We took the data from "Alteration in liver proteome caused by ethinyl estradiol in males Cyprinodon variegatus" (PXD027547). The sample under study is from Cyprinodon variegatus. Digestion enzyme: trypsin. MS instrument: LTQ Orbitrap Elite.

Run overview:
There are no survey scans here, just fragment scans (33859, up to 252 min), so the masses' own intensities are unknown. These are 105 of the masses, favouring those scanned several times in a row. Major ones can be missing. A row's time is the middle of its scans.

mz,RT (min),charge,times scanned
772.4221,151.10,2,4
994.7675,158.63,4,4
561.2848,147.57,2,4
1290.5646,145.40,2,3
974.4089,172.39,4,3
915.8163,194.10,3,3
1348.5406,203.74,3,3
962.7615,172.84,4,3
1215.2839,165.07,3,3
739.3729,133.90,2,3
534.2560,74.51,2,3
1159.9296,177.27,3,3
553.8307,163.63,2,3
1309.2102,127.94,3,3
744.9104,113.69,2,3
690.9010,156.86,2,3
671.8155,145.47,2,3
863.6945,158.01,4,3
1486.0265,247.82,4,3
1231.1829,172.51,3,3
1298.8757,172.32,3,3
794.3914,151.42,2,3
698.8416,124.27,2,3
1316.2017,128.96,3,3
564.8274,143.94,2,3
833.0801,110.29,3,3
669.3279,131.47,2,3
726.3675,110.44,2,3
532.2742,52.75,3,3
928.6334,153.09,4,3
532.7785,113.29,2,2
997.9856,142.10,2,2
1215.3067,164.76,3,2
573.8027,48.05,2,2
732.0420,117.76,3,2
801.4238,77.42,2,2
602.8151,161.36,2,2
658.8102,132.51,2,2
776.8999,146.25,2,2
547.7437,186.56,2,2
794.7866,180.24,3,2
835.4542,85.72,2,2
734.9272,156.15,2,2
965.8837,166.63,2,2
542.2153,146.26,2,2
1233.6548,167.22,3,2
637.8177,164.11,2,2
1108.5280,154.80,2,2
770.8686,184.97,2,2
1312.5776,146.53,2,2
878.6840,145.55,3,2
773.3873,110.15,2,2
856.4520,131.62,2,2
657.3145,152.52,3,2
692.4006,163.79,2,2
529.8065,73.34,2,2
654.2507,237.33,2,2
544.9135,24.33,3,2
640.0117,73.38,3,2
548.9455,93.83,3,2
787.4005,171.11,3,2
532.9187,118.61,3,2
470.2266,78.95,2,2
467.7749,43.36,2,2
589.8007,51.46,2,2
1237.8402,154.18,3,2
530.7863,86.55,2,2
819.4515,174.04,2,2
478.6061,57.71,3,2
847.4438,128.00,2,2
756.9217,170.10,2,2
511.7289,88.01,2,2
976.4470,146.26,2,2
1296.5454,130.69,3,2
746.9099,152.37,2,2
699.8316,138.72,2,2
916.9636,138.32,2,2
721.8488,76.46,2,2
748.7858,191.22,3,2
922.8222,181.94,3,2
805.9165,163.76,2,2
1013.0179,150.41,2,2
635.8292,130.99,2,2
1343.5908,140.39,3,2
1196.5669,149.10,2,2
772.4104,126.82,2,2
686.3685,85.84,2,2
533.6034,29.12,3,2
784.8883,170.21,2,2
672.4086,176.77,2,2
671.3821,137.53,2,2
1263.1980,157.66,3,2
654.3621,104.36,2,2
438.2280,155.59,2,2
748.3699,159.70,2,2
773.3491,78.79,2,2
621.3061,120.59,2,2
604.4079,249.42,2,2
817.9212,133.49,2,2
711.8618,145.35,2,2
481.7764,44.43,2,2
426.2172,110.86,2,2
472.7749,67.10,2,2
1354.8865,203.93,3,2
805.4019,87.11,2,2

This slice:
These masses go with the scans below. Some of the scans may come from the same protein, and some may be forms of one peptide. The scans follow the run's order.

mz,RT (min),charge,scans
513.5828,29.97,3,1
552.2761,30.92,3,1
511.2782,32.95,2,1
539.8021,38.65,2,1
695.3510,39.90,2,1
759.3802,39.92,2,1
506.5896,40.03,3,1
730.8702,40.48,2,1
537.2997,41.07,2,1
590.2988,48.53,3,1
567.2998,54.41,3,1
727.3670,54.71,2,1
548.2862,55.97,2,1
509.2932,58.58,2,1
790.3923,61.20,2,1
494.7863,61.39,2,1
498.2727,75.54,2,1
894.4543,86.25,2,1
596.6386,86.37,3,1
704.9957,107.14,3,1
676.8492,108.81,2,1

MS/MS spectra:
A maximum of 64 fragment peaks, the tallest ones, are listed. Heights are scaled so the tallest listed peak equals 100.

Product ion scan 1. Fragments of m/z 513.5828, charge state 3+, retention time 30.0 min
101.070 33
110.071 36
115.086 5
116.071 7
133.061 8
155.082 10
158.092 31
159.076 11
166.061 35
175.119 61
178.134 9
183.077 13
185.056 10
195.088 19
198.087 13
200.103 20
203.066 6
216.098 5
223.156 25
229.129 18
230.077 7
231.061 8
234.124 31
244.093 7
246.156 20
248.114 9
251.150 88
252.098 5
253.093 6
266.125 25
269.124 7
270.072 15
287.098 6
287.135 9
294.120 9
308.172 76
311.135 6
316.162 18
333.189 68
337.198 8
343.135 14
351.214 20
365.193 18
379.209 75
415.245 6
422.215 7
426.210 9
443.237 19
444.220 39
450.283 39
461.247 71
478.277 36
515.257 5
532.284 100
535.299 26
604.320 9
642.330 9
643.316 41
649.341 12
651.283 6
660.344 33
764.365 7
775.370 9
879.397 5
First choice: LHGAVGNDDQAQSAR - 0.99
From: Apolipoprotein A-II (A0A3Q2DAA4)
Annotated peaks:
* 175.119 = y1
* 246.156 = y2
* 333.189 = y3
* 461.247 = y4
* 532.284 = y5
* 660.344 = y6
* 775.370 = y7
* 251.150 = b2
* 308.172 = b3
* 379.209 = b4
* 478.277 = b5
* 535.299 = b6
* 649.341 = b7
* 764.365 = b8
* 879.397 = b9
* 158.092 = y1-NH3
* 229.129 = y2-NH3
* 316.162 = y3-NH3
* 443.237 = y4-H2O
* 444.220 = y4-NH3
* 515.257 = y5-NH3
* 642.330 = y6-H2O
* 643.316 = y6-NH3
* 223.156 = a2
* 351.214 = a4
* 450.283 = a5
* 159.076 = internal SA
* 195.088 = internal HG
* 198.087 = internal QS-H2O
* 200.103 = internal QA
* 203.066 = internal DD-CO
* 216.098 = internal QS
* 230.077 = internal ND
* 231.061 = internal DD
* 244.093 = internal DQ
* 266.125 = internal HGA
* 269.124 = internal AQS-H2O
* 287.098 = internal GND
* 287.135 = internal AQS
* 365.193 = internal HGAV
* 101.070 = immonium Q
* 110.071 = immonium H

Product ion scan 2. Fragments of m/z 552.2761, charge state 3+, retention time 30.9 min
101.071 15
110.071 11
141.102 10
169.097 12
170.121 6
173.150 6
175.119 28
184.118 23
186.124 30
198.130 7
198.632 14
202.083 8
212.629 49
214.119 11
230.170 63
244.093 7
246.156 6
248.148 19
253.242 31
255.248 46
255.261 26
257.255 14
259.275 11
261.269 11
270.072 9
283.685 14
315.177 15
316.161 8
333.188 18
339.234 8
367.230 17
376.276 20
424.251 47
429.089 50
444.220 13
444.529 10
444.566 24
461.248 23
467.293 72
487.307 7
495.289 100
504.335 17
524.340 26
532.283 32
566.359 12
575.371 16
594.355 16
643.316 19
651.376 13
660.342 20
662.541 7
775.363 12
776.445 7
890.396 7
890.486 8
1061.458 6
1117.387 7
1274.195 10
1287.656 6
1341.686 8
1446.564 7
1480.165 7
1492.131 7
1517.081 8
Relative to scan 1, this peptide measures about 116.08 Da heavier. Recurring here: that scan's y1, y2, y3, y4, y5, y6 and y7. Moved by the same mass: that scan's b2 to 367.230 (b1 here), b3 to 424.251 (b2 here), b4 to 495.289 (b3 here), b5 to 594.355 (b4 here), b6 to 651.376 (b5 here).
First choice: [+229.1629]-HGAVGNDDQAQSAR - 0.99
From: Apolipoprotein A-II (A0A3Q2DAA4)
Annotated peaks:
* 175.119 = y1
* 246.156 = y2
* 333.188 = y3
* 461.248 = y4
* 532.283 = y5
* 660.342 = y6
* 775.363 = y7
* 890.396 = y8
* 1061.458 = y10
* 367.230 = b1
* 184.118 = b1++
* 424.251 = b2
* 212.629 = b2++
* 495.289 = b3
* 248.148 = b3++
* 594.355 = b4
* 651.376 = b5
* 315.177 = y3-H2O
* 316.161 = y3-NH3
* 444.220 = y4-NH3
* 643.316 = y6-NH3
* 339.234 = a1
* 467.293 = a3
* 566.359 = a4
* 244.093 = internal DQ
* 101.071 = immonium Q
* 110.071 = immonium H
* 230.170 = cleaved tag

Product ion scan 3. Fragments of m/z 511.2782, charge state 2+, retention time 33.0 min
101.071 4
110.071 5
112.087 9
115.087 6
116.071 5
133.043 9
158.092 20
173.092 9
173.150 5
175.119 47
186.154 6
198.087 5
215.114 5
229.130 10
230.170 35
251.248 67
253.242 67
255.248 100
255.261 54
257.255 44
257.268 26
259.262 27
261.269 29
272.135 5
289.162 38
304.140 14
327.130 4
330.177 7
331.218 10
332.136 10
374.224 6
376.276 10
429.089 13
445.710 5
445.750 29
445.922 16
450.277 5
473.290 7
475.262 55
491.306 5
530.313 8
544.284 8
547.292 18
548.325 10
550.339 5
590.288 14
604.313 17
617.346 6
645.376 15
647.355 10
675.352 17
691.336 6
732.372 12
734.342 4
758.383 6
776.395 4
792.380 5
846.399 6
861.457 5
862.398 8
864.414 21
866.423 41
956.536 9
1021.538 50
First choice: [+229.1629]-TTQSEAR - 0.80
From: AIG1-type G domain-containing protein (A0A3Q2CQV5), if the peptide is right
Annotated peaks:
* 175.119 = y1
* 590.288 = y5
* 691.336 = y6
* 331.218 = b1
* 647.355 = b4
* 776.395 = b5
* 158.092 = y1-NH3
* 229.130 = y2-NH3
* 758.383 = b5-H2O
* 1021.538 = precursor
* 101.071 = immonium Q
* 112.087 = immonium R-NH3
* 230.170 = cleaved tag
Probable co-eluting peptide: [+229.1629]-GSVGSDGGR, 2+, precursor 510.77. Ions: y3 289.162, b2 374.224, b3 473.290, b4 530.313, b5 617.346, b6 732.372, y8 734.342

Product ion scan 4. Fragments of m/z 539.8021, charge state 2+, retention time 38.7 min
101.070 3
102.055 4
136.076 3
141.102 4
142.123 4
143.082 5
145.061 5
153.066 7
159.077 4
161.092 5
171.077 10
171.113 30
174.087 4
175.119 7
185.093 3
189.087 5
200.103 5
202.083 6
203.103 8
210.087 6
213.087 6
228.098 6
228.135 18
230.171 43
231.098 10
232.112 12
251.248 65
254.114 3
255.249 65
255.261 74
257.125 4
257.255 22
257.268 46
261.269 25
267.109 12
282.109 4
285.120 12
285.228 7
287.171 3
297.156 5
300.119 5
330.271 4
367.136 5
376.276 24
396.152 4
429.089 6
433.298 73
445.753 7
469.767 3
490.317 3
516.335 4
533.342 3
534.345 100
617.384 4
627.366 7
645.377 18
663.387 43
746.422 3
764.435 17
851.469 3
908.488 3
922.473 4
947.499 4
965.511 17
First choice: IGGSTETGK[+229.1629] - 0.99
From: Dolichyl-diphosphooligosaccharide--protein glycosyltransferase subunit STT3A (A0A3Q2CYJ2)
Annotated peaks:
* 376.276 = y1
* 433.298 = y2
* 534.345 = y3
* 663.387 = y4
* 764.435 = y5
* 851.469 = y6
* 908.488 = y7
* 965.511 = y8
* 171.113 = b2
* 228.135 = b3
* 516.335 = y3-H2O
* 645.377 = y4-H2O
* 746.422 = y5-H2O
* 947.499 = y8-H2O
* 297.156 = b4-H2O
* 202.083 = internal GGS
* 102.055 = immonium E
* 230.171 = cleaved tag

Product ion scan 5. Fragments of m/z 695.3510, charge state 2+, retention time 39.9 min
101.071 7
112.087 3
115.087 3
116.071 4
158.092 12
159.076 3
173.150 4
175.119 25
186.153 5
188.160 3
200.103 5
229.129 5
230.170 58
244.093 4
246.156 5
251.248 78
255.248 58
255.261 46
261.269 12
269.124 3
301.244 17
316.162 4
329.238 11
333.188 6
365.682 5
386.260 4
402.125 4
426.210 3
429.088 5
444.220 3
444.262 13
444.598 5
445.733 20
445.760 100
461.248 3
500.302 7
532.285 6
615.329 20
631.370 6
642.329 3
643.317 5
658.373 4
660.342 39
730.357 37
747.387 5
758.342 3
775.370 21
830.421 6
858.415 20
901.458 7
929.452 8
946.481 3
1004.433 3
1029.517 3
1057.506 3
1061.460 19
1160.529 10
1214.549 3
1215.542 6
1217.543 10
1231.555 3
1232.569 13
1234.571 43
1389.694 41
Against scan 1, this peptide measures about 149.04 Da lighter. The peaks in common include scan 1's y1, y2, y3, y4, y5, y6 and y7. Shifted by that mass: scan 1's b5 to 329.238 (b1 here), b6 to 386.260 (b2 here), b7 to 500.302 (b3 here), b8 to 615.329 (b4 here), b9 to 730.357 (b5 here).
First choice: [+229.1629]-VGNDDQAQSAR - 0.99
From: Apolipoprotein A-II (A0A3Q2DAA4)
Annotated peaks:
* 175.119 = y1
* 246.156 = y2
* 333.188 = y3
* 461.248 = y4
* 532.285 = y5
* 660.342 = y6
* 775.370 = y7
* 1004.433 = y9
* 1061.460 = y10
* 329.238 = b1
* 386.260 = b2
* 500.302 = b3
* 615.329 = b4
* 730.357 = b5
* 858.415 = b6
* 929.452 = b7
* 1057.506 = b8
* 158.092 = y1-NH3
* 229.129 = y2-NH3
* 316.162 = y3-NH3
* 444.220 = y4-NH3
* 642.329 = y6-H2O
* 643.317 = y6-NH3
* 758.342 = y7-NH3
* 301.244 = a1
* 830.421 = a6
* 901.458 = a7
* 1029.517 = a8
* 1389.694 = precursor
* 402.125 = internal GNDD
* 101.071 = immonium Q
* 112.087 = immonium R-NH3
* 230.170 = cleaved tag

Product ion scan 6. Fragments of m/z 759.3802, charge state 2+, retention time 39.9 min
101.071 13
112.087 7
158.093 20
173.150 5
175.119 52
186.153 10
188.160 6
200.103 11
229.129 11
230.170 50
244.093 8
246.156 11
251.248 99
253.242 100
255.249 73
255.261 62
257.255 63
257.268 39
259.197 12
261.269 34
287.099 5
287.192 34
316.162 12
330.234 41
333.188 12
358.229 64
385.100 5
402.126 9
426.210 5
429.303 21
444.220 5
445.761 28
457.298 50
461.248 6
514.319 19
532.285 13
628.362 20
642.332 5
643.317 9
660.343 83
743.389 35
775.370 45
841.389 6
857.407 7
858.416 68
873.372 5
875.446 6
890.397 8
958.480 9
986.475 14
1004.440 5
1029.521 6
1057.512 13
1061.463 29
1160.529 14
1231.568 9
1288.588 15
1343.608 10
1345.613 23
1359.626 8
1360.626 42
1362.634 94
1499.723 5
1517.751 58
Compared with scan 1, this peptide measures about 20.98 Da lighter. The peaks in common include that scan's y1, y2, y3, y4, y5, y6 and y7. Shifted by that mass: that scan's b3 to 287.192 (b1 here), b4 to 358.229 (b2 here), b5 to 457.298 (b3 here), b6 to 514.319 (b4 here), b7 to 628.362 (b5 here).
First choice: [+229.1629]-GAVGNDDQAQSAR - 0.99
From: Apolipoprotein A-II (A0A3Q2DAA4)
Annotated peaks:
* 175.119 = y1
* 246.156 = y2
* 333.188 = y3
* 461.248 = y4
* 532.285 = y5
* 660.343 = y6
* 775.370 = y7
* 890.397 = y8
* 1004.440 = y9
* 1061.463 = y10
* 1160.529 = y11
* 1231.568 = y12
* 287.192 = b1
* 358.229 = b2
* 457.298 = b3
* 514.319 = b4
* 628.362 = b5
* 743.389 = b6
* 858.416 = b7
* 986.475 = b8
* 1057.512 = b9
* 158.093 = y1-NH3
* 229.129 = y2-NH3
* 316.162 = y3-NH3
* 444.220 = y4-NH3
* 642.332 = y6-H2O
* 643.317 = y6-NH3
* 873.372 = y8-NH3
* 841.389 = b7-NH3
* 259.197 = a1
* 330.234 = a2
* 429.303 = a3
* 958.480 = a8
* 1029.521 = a9
* 1517.751 = precursor
* 200.103 = internal QA
* 244.093 = internal DQ
* 287.099 = internal GND
* 402.126 = internal GNDD
* 101.071 = immonium Q
* 112.087 = immonium R-NH3
* 230.170 = cleaved tag

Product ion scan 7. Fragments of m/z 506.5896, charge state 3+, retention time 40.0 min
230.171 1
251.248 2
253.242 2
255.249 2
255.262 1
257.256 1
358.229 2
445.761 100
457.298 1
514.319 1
The same neutral mass as scan 6, at another charge and at about the same time. Recurring here: that scan's b2, b3 and b4.
First choice: [+229.1629]-GAVGNDDQAQSAR - 0.70
From: Apolipoprotein A-II (A0A3Q2DAA4), if the peptide is right
Annotated peaks:
* 358.229 = b2
* 457.298 = b3
* 514.319 = b4
* 230.171 = cleaved tag

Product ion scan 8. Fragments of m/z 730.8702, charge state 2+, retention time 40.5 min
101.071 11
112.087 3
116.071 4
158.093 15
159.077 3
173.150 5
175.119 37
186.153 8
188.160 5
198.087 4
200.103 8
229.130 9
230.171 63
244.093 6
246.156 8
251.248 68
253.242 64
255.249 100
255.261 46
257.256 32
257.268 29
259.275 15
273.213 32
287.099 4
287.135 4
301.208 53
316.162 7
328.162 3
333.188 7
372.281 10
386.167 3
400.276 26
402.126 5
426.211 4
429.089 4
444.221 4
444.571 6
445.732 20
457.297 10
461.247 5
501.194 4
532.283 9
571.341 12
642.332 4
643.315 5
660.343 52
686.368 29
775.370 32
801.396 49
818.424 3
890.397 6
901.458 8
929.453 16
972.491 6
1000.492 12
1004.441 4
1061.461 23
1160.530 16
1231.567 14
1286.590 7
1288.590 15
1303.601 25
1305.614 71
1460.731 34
Against scan 6, this peptide measures about 57.02 Da lighter. Recurring here: scan 6's y4, y5, y6, y7, y8, y9, y10 and y11. Shifted by that mass: scan 6's b2 to 301.208 (b1 here), b3 to 400.276 (b2 here), b4 to 457.297 (b3 here), b5 to 571.341 (b4 here), b6 to 686.368 (b5 here).
First choice: [+229.1629]-AVGNDDQAQSAR - 0.99
From: Apolipoprotein A-II (A0A3Q2DAA4)
Annotated peaks:
* 175.119 = y1
* 246.156 = y2
* 333.188 = y3
* 461.247 = y4
* 532.283 = y5
* 660.343 = y6
* 775.370 = y7
* 890.397 = y8
* 1004.441 = y9
* 1061.461 = y10
* 1160.530 = y11
* 301.208 = b1
* 400.276 = b2
* 457.297 = b3
* 571.341 = b4
* 686.368 = b5
* 801.396 = b6
* 929.453 = b7
* 1000.492 = b8
* 158.093 = y1-NH3
* 229.130 = y2-NH3
* 316.162 = y3-NH3
* 444.221 = y4-NH3
* 642.332 = y6-H2O
* 643.315 = y6-NH3
* 273.213 = a1
* 372.281 = a2
* 901.458 = a7
* 972.491 = a8
* 1460.731 = precursor
* 159.077 = internal SA
* 200.103 = internal QA
* 244.093 = internal DQ
* 287.099 = internal GND
* 287.135 = internal AQS
* 328.162 = internal QAQ
* 386.167 = internal VGND
* 402.126 = internal GNDD
* 101.071 = immonium Q
* 112.087 = immonium R-NH3
* 230.171 = cleaved tag

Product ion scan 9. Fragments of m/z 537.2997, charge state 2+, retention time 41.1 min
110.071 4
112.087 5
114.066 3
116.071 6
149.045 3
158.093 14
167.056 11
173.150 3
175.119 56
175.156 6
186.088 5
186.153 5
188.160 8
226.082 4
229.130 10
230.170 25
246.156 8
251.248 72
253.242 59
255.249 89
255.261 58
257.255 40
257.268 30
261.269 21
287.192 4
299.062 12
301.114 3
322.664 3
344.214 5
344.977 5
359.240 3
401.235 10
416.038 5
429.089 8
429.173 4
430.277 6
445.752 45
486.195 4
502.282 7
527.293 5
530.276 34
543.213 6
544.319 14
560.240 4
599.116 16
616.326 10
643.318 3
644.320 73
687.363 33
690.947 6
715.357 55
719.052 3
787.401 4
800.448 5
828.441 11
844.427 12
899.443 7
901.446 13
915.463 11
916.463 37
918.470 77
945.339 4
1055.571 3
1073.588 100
First choice: [+229.1629]-GGGENAIAR - 0.99
From: methylcrotonoyl-CoA carboxylase (A0A3Q2ED15)
Annotated peaks:
* 175.119 = y1
* 246.156 = y2
* 359.240 = y3
* 430.277 = y4
* 544.319 = y5
* 787.401 = y8
* 287.192 = b1
* 344.214 = b2
* 401.235 = b3
* 530.276 = b4
* 644.320 = b5
* 715.357 = b6
* 828.441 = b7
* 158.093 = y1-NH3
* 229.130 = y2-NH3
* 527.293 = y5-NH3
* 502.282 = a4
* 616.326 = a5
* 687.363 = a6
* 800.448 = a7
* 1073.588 = precursor
* 301.114 = internal GEN
* 112.087 = immonium R-NH3
* 230.170 = cleaved tag

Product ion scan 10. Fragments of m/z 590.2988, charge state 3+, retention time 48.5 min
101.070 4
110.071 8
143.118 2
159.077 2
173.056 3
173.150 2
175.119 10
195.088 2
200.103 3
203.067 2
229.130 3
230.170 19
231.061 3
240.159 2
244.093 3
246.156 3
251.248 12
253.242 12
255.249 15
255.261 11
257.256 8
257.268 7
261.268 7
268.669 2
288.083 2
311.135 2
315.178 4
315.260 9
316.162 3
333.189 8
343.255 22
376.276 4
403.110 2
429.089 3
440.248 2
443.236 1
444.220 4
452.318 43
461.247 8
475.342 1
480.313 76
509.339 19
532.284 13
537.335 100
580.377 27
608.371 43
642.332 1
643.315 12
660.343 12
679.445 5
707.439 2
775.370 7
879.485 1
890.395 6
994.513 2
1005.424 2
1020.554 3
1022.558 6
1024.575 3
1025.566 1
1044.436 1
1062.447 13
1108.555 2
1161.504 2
Relative to scan 1, the neutral mass is about 230.15 Da heavier. Shared peaks include that scan's y1, y2, y3, y4, y5, y6 and y7. Moved by the same mass: that scan's b7 to 879.485, b8 to 994.513.
First choice: [+229.1629]-LHGAVGN[+0.9840]DDQAQSAR - 0.99
From: Apolipoprotein A-II (A0A3Q2DAA4)
Annotated peaks:
* 175.119 = y1
* 246.156 = y2
* 333.189 = y3
* 461.247 = y4
* 532.284 = y5
* 660.343 = y6
* 775.370 = y7
* 890.395 = y8
* 1005.424 = y9
* 1062.447 = y10
* 1161.504 = y11
* 343.255 = b1
* 480.313 = b2
* 537.335 = b3
* 608.371 = b4
* 707.439 = b5
* 879.485 = b7
* 440.248 = b7++
* 994.513 = b8
* 229.130 = y2-NH3
* 315.178 = y3-H2O
* 316.162 = y3-NH3
* 443.236 = y4-H2O
* 444.220 = y4-NH3
* 642.332 = y6-H2O
* 643.315 = y6-NH3
* 1044.436 = y10-H2O
* 315.260 = a1
* 452.318 = a2
* 509.339 = a3
* 580.377 = a4
* 679.445 = a5
* 159.077 = internal SA
* 173.056 = internal GN[+0.9840]
* 195.088 = internal HG
* 200.103 = internal QA
* 203.067 = internal N[+0.9840]D-CO
* 231.061 = internal N[+0.9840]D
* 244.093 = internal DQ
* 288.083 = internal GN[+0.9840]D
* 403.110 = internal GN[+0.9840]DD
* 101.070 = immonium Q
* 110.071 = immonium H
* 230.170 = cleaved tag

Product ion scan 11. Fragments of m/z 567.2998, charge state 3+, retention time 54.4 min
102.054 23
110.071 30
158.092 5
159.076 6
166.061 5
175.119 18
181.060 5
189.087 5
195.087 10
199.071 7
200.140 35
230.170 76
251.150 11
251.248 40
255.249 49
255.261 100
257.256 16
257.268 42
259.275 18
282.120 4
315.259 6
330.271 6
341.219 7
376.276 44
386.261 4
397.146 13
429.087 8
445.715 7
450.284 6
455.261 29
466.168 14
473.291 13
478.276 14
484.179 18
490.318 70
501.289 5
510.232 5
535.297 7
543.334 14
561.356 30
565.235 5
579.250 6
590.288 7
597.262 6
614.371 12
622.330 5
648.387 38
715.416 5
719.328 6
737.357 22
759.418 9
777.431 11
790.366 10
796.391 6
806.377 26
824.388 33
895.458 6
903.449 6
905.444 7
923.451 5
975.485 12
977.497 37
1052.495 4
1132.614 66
First choice: NIIHGSDSVESANK[+229.1629] - 0.99
From: Nucleoside diphosphate kinase (A0A3Q2DDV6)
Annotated peaks:
* 376.276 = y1
* 490.318 = y2
* 561.356 = y3
* 648.387 = y4
* 777.431 = y5
* 341.219 = b3
* 478.276 = b4
* 535.297 = b5
* 622.330 = b6
* 737.357 = b7
* 824.388 = b8
* 923.451 = b9
* 1052.495 = b10
* 473.291 = y2-NH3
* 759.418 = y5-H2O
* 806.377 = b8-H2O
* 905.444 = b9-H2O
* 200.140 = a2
* 450.284 = a4
* 796.391 = a8
* 895.458 = a9
* 282.120 = internal HGS
* 397.146 = internal HGSD
* 102.054 = immonium E
* 110.071 = immonium H
* 230.170 = cleaved tag

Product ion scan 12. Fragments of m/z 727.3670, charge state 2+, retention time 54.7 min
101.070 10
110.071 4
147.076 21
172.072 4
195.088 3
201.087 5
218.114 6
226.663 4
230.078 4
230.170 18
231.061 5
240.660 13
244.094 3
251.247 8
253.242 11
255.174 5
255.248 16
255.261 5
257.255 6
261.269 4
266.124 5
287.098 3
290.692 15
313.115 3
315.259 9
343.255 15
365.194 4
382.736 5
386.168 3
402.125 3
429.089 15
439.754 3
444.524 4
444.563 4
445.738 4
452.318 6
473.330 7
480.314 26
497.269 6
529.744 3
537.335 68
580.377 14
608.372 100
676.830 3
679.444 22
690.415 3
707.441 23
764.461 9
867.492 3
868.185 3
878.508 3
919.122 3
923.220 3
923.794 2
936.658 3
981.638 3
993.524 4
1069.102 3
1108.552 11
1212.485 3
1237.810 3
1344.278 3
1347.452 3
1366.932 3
Against scan 10, the neutral mass is about 315.16 Da lighter. The peaks in common include that scan's b1, b2, b3, b4 and b5.
First choice: [+229.1629]-LHGAVGNDDQAQ - 0.99
From: Apolipoprotein A-II (A0A3Q2DAA4)
Annotated peaks:
* 147.076 = y1
* 218.114 = y2
* 343.255 = b1
* 480.314 = b2
* 537.335 = b3
* 608.372 = b4
* 707.441 = b5
* 764.461 = b6
* 382.736 = b6++
* 878.508 = b7
* 439.754 = b7++
* 993.524 = b8
* 497.269 = b8++
* 1108.552 = b9
* 201.087 = y2-NH3
* 315.259 = a1
* 452.318 = a2
* 580.377 = a4
* 679.444 = a5
* 172.072 = internal GN
* 195.088 = internal HG
* 230.078 = internal ND
* 231.061 = internal DD
* 244.094 = internal DQ
* 266.124 = internal HGA
* 287.098 = internal GND
* 365.194 = internal HGAV
* 386.168 = internal VGND
* 402.125 = internal GNDD
* 101.070 = immonium Q
* 110.071 = immonium H
* 230.170 = cleaved tag

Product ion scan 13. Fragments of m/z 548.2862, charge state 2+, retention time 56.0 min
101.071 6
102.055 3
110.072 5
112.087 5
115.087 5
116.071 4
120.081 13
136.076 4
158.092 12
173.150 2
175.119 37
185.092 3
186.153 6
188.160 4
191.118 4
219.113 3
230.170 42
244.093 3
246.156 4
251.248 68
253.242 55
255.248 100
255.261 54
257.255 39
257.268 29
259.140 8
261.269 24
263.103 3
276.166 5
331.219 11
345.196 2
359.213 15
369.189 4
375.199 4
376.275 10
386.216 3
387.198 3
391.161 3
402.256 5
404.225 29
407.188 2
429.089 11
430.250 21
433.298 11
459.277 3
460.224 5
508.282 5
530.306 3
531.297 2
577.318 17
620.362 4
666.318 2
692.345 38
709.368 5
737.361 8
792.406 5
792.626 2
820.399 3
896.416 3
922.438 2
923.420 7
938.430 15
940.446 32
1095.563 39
First choice: [+229.1629]-EAFDQTR - 0.85
From: methylcrotonoyl-CoA carboxylase (A0A3Q2ED15)
Annotated peaks:
* 175.119 = y1
* 276.166 = y2
* 404.225 = y3
* 666.318 = y5
* 737.361 = y6
* 359.213 = b1
* 430.250 = b2
* 577.318 = b3
* 692.345 = b4
* 820.399 = b5
* 158.092 = y1-NH3
* 259.140 = y2-NH3
* 386.216 = y3-H2O
* 387.198 = y3-NH3
* 331.219 = a1
* 402.256 = a2
* 792.406 = a5
* 1095.563 = precursor
* 391.161 = internal FDQ
* 101.071 = immonium Q
* 102.055 = immonium E
* 112.087 = immonium R-NH3
* 120.081 = immonium F
* 230.170 = cleaved tag

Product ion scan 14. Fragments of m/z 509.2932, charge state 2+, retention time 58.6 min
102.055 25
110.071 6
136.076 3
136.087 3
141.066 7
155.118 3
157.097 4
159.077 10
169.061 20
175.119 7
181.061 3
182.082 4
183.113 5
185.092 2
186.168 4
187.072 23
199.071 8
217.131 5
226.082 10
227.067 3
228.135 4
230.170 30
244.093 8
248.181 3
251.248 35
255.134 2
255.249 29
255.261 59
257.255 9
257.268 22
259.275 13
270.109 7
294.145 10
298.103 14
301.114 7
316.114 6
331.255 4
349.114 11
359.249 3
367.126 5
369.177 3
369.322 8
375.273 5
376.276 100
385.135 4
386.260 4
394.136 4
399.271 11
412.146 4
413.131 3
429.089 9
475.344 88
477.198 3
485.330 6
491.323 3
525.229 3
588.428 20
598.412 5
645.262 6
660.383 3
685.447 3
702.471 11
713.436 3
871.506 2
First choice: EGENLVK[+229.1629] - 0.99
From: Sterol carrier protein 2 (A0A3Q2CYW3)
Annotated peaks:
* 376.276 = y1
* 475.344 = y2
* 588.428 = y3
* 702.471 = y4
* 187.072 = b2
* 316.114 = b3
* 359.249 = y1-NH3
* 685.447 = y4-NH3
* 871.506 = y6-NH3
* 169.061 = b2-H2O
* 298.103 = b3-H2O
* 412.146 = b4-H2O
* 413.131 = b4-NH3
* 525.229 = b5-H2O
* 102.055 = a1
* 159.077 = a2
* 226.082 = internal EN-H2O
* 228.135 = internal NL
* 244.093 = internal EN
* 301.114 = internal GEN
* 230.170 = cleaved tag

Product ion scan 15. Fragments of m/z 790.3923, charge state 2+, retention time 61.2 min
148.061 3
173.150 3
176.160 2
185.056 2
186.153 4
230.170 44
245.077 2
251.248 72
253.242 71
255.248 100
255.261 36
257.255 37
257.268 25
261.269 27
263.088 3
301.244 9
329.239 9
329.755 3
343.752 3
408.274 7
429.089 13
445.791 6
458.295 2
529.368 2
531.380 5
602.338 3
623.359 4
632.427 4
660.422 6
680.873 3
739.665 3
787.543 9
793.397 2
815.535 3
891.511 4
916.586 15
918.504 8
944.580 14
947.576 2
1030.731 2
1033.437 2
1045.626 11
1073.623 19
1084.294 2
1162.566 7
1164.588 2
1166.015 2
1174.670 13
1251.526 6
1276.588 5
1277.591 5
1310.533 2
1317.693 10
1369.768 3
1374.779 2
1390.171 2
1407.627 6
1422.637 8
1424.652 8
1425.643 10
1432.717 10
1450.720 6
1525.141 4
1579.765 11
First choice: [+229.1629]-VK[+229.1629]EEEEDDE - 0.90
From: Nucleolar protein 58 (A0A3Q2CV37)
Annotated peaks:
* 148.061 = y1
* 263.088 = y2
* 329.239 = b1
* 815.535 = b3
* 944.580 = b4
* 1073.623 = b5
* 1317.693 = b7
* 1432.717 = b8
* 245.077 = y2-H2O
* 301.244 = a1
* 787.543 = a3
* 916.586 = a4
* 1045.626 = a5
* 1579.765 = precursor
* 230.170 = cleaved tag

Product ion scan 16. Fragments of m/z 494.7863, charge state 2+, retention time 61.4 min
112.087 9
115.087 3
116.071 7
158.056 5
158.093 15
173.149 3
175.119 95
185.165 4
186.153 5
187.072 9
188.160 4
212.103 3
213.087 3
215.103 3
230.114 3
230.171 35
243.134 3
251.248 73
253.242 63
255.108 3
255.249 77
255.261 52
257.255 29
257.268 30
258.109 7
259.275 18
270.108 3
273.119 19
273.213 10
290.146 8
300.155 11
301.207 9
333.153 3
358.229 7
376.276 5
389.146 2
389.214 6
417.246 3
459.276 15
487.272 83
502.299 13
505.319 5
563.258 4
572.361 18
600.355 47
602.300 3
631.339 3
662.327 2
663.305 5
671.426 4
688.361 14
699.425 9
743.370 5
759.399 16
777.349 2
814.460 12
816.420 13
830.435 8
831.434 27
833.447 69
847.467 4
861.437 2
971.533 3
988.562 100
First choice: [+229.1629]-AGELVDR - 0.99
From: Sterol carrier protein 2 (A0A3Q2CYW3)
Annotated peaks:
* 175.119 = y1
* 290.146 = y2
* 389.214 = y3
* 502.299 = y4
* 631.339 = y5
* 688.361 = y6
* 301.207 = b1
* 358.229 = b2
* 487.272 = b3
* 600.355 = b4
* 699.425 = b5
* 158.093 = y1-NH3
* 273.119 = y2-NH3
* 273.213 = a1
* 459.276 = a3
* 572.361 = a4
* 671.426 = a5
* 988.562 = precursor
* 300.155 = internal GEL
* 112.087 = immonium R-NH3
* 230.171 = cleaved tag

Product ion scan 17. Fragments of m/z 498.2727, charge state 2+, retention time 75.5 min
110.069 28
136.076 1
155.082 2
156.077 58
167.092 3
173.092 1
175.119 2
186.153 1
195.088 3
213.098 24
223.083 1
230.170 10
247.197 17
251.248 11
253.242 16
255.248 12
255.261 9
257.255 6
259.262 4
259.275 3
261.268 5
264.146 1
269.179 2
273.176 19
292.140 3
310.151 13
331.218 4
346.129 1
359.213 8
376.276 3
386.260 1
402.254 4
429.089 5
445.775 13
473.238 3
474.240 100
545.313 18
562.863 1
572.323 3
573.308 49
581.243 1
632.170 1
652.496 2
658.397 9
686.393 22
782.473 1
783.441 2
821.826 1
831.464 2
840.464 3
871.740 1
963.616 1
First choice: [+229.1629]-EDVLPGH - 0.98
From: Sulfurtransferase (A0A3Q2FFJ3)
Annotated peaks:
* 156.077 = y1
* 213.098 = y2
* 310.151 = y3
* 359.213 = b1
* 474.240 = b2
* 573.308 = b3
* 686.393 = b4
* 783.441 = b5
* 840.464 = b6
* 195.088 = y2-H2O
* 292.140 = y3-H2O
* 331.218 = a1
* 545.313 = a3
* 658.397 = a4
* 155.082 = internal PG
* 110.069 = immonium H
* 230.170 = cleaved tag

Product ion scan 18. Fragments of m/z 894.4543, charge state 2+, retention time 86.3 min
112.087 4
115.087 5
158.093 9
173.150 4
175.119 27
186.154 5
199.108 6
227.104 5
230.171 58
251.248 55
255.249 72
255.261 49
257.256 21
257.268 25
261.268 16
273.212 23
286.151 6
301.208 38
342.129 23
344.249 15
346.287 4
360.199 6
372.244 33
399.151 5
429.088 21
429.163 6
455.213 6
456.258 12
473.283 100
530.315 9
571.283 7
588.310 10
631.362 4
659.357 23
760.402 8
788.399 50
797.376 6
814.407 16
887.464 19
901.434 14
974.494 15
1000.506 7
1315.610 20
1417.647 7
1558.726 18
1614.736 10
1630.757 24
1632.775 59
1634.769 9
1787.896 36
First choice: [+229.1629]-AATGEEVSPEDLGGAR - 0.99
From: methylcrotonoyl-CoA carboxylase (A0A3Q2ED15)
Annotated peaks:
* 175.119 = y1
* 360.199 = y4
* 588.310 = y6
* 814.407 = y8
* 901.434 = y9
* 1000.506 = y10
* 301.208 = b1
* 372.244 = b2
* 530.315 = b4
* 659.357 = b5
* 788.399 = b6
* 887.464 = b7
* 974.494 = b8
* 1315.610 = b11
* 158.093 = y1-NH3
* 286.151 = y3-NH3
* 456.258 = y5-NH3
* 571.283 = y6-NH3
* 797.376 = y8-NH3
* 273.212 = a1
* 344.249 = a2
* 631.362 = a5
* 760.402 = a6
* 1787.896 = precursor
* 199.108 = internal PE-CO
* 227.104 = internal PE
* 342.129 = internal PED
* 429.163 = internal SPED
* 455.213 = internal PEDL
* 112.087 = immonium R-NH3
* 230.171 = cleaved tag

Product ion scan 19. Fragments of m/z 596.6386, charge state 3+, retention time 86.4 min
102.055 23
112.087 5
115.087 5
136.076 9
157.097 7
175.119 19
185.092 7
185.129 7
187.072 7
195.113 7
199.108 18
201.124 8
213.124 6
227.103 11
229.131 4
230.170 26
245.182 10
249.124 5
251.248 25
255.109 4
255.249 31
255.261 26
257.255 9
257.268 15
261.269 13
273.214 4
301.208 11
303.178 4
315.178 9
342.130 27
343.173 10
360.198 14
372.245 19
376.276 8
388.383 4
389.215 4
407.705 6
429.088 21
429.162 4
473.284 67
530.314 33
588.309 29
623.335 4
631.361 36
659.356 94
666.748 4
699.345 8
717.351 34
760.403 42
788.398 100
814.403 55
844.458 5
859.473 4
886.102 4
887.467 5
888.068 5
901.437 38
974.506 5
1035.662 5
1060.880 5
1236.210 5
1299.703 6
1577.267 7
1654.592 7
Same neutral mass as scan 18, at another charge and at about the same time. Shared peaks include that scan's b6, b7, b8, y1, y4, y6, y8 and y9.
First choice: [+229.1629]-AATGEEVSPEDLGGAR - 0.99
From: methylcrotonoyl-CoA carboxylase (A0A3Q2ED15)
Annotated peaks:
* 175.119 = y1
* 303.178 = y3
* 360.198 = y4
* 588.309 = y6
* 717.351 = y7
* 814.403 = y8
* 407.705 = y8++
* 901.437 = y9
* 301.208 = b1
* 372.245 = b2
* 530.314 = b4
* 659.356 = b5
* 788.398 = b6
* 887.467 = b7
* 974.506 = b8
* 229.131 = y2-NH3
* 343.173 = y4-NH3
* 699.345 = y7-H2O
* 273.214 = a1
* 631.361 = a5
* 760.403 = a6
* 859.473 = a7
* 157.097 = internal SP-CO
* 185.092 = internal SP
* 187.072 = internal GE
* 199.108 = internal PE-CO
* 227.103 = internal PE
* 342.130 = internal PED
* 429.162 = internal SPED
* 102.055 = immonium E
* 112.087 = immonium R-NH3
* 230.170 = cleaved tag

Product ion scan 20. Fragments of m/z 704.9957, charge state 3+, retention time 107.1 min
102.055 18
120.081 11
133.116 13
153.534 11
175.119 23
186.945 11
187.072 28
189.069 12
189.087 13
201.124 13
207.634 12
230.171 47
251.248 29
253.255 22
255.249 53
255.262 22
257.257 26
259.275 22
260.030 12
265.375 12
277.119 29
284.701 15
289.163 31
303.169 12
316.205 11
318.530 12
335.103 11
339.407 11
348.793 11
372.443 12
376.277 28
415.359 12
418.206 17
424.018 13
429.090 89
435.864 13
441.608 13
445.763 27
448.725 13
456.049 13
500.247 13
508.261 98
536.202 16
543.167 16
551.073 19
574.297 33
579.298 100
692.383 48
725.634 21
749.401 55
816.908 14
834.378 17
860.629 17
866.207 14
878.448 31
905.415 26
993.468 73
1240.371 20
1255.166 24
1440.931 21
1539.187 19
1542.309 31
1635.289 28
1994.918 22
First choice: [+229.1629]-YDALGEDTNAEMGVENR - 0.99
From: Nucleolar protein 58 (A0A3Q2CV37)
Annotated peaks:
* 175.119 = y1
* 289.163 = y2
* 418.206 = y3
* 574.297 = y5
* 834.378 = y7
* 905.415 = y8
* 508.261 = b2
* 579.298 = b3
* 692.383 = b4
* 749.401 = b5
* 878.448 = b6
* 993.468 = b7
* 500.247 = y4-NH3
* 102.055 = immonium E
* 230.171 = cleaved tag

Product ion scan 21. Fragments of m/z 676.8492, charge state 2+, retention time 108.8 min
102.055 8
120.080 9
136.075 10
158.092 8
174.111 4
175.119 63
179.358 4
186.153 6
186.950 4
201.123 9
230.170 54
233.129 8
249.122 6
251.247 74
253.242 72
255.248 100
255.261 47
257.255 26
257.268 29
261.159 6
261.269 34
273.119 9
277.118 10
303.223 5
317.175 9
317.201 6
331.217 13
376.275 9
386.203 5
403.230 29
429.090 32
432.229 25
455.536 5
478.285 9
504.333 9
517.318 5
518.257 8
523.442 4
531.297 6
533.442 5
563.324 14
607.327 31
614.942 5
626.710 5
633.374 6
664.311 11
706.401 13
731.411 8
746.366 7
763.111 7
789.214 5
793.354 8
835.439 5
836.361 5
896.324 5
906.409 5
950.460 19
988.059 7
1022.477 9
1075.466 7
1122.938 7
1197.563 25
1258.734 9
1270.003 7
First choice: [+229.1629]-TFEVEDLDR - 0.99
From: Nucleobindin 2 (A0A3Q2E7I9)
Annotated peaks:
* 175.119 = y1
* 403.230 = y3
* 518.257 = y4
* 746.366 = y6
* 1022.477 = y8
* 331.217 = b1
* 478.285 = b2
* 607.327 = b3
* 706.401 = b4
* 835.439 = b5
* 950.460 = b6
* 158.092 = y1-NH3
* 273.119 = y2-NH3
* 386.203 = y3-NH3
* 303.223 = a1
* 102.055 = immonium E
* 120.080 = immonium F
* 230.170 = cleaved tag

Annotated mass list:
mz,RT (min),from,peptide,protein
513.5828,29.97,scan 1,LHGAVGNDDQAQSAR,Apolipoprotein A-II (A0A3Q2DAA4)
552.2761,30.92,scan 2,[+229.1629]-HGAVGNDDQAQSAR,Apolipoprotein A-II (A0A3Q2DAA4)
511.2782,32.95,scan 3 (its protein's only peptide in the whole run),[+229.1629]-TTQSEAR (uncertain),"AIG1-type G domain-containing protein (A0A3Q2CQV5), if the peptide is right (rests on one peptide)"
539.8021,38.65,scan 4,IGGSTETGK[+229.1629],Dolichyl-diphosphooligosaccharide--protein glycosyltransferase subunit STT3A (A0A3Q2CYJ2)
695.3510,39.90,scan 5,[+229.1629]-VGNDDQAQSAR,Apolipoprotein A-II (A0A3Q2DAA4)
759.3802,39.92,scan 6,[+229.1629]-GAVGNDDQAQSAR,Apolipoprotein A-II (A0A3Q2DAA4)
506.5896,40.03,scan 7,[+229.1629]-GAVGNDDQAQSAR (uncertain),"Apolipoprotein A-II (A0A3Q2DAA4), if the peptide is right"
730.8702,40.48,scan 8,[+229.1629]-AVGNDDQAQSAR,Apolipoprotein A-II (A0A3Q2DAA4)
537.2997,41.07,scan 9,[+229.1629]-GGGENAIAR,methylcrotonoyl-CoA carboxylase (A0A3Q2ED15)
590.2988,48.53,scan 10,[+229.1629]-LHGAVGN[+0.9840]DDQAQSAR,Apolipoprotein A-II (A0A3Q2DAA4)
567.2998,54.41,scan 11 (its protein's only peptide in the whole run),NIIHGSDSVESANK[+229.1629],Nucleoside diphosphate kinase (A0A3Q2DDV6) (rests on one peptide)
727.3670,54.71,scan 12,[+229.1629]-LHGAVGNDDQAQ,Apolipoprotein A-II (A0A3Q2DAA4)
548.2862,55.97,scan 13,[+229.1629]-EAFDQTR,methylcrotonoyl-CoA carboxylase (A0A3Q2ED15)
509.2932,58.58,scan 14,EGENLVK[+229.1629],Sterol carrier protein 2 (A0A3Q2CYW3)
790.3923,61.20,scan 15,[+229.1629]-VK[+229.1629]EEEEDDE,Nucleolar protein 58 (A0A3Q2CV37)
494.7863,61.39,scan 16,[+229.1629]-AGELVDR,Sterol carrier protein 2 (A0A3Q2CYW3)
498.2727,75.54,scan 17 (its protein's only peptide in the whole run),[+229.1629]-EDVLPGH,Sulfurtransferase (A0A3Q2FFJ3) (rests on one peptide)
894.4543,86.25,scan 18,[+229.1629]-AATGEEVSPEDLGGAR,methylcrotonoyl-CoA carboxylase (A0A3Q2ED15)
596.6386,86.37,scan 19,[+229.1629]-AATGEEVSPEDLGGAR,methylcrotonoyl-CoA carboxylase (A0A3Q2ED15)
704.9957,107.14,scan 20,[+229.1629]-YDALGEDTNAEMGVENR,Nucleolar protein 58 (A0A3Q2CV37)
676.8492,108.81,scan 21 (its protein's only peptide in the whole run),[+229.1629]-TFEVEDLDR,Nucleobindin 2 (A0A3Q2E7I9) (rests on one peptide)

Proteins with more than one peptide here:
- Scans 1, 2, 5, 6, 8, 10 and 12: 6 peptides of Apolipoprotein A-II (A0A3Q2DAA4). These scans cover residues 91-105 of its 176 residues. Scan 7 may belong here too.
- Scans 9, 13, 18 and 19: 3 peptides of methylcrotonoyl-CoA carboxylase (A0A3Q2ED15). These scans cover residues 78-86, 260-275 and 293-299 of its 532 residues.
- Scans 14 and 16: 2 peptides of Sterol carrier protein 2 (A0A3Q2CYW3). These scans cover residues 319-325 and 438-444 of its 538 residues.
- Scans 15 and 20: 2 peptides of Nucleolar protein 58 (A0A3Q2CV37). These scans cover residues 373-389 and 528-536 of its 536 residues.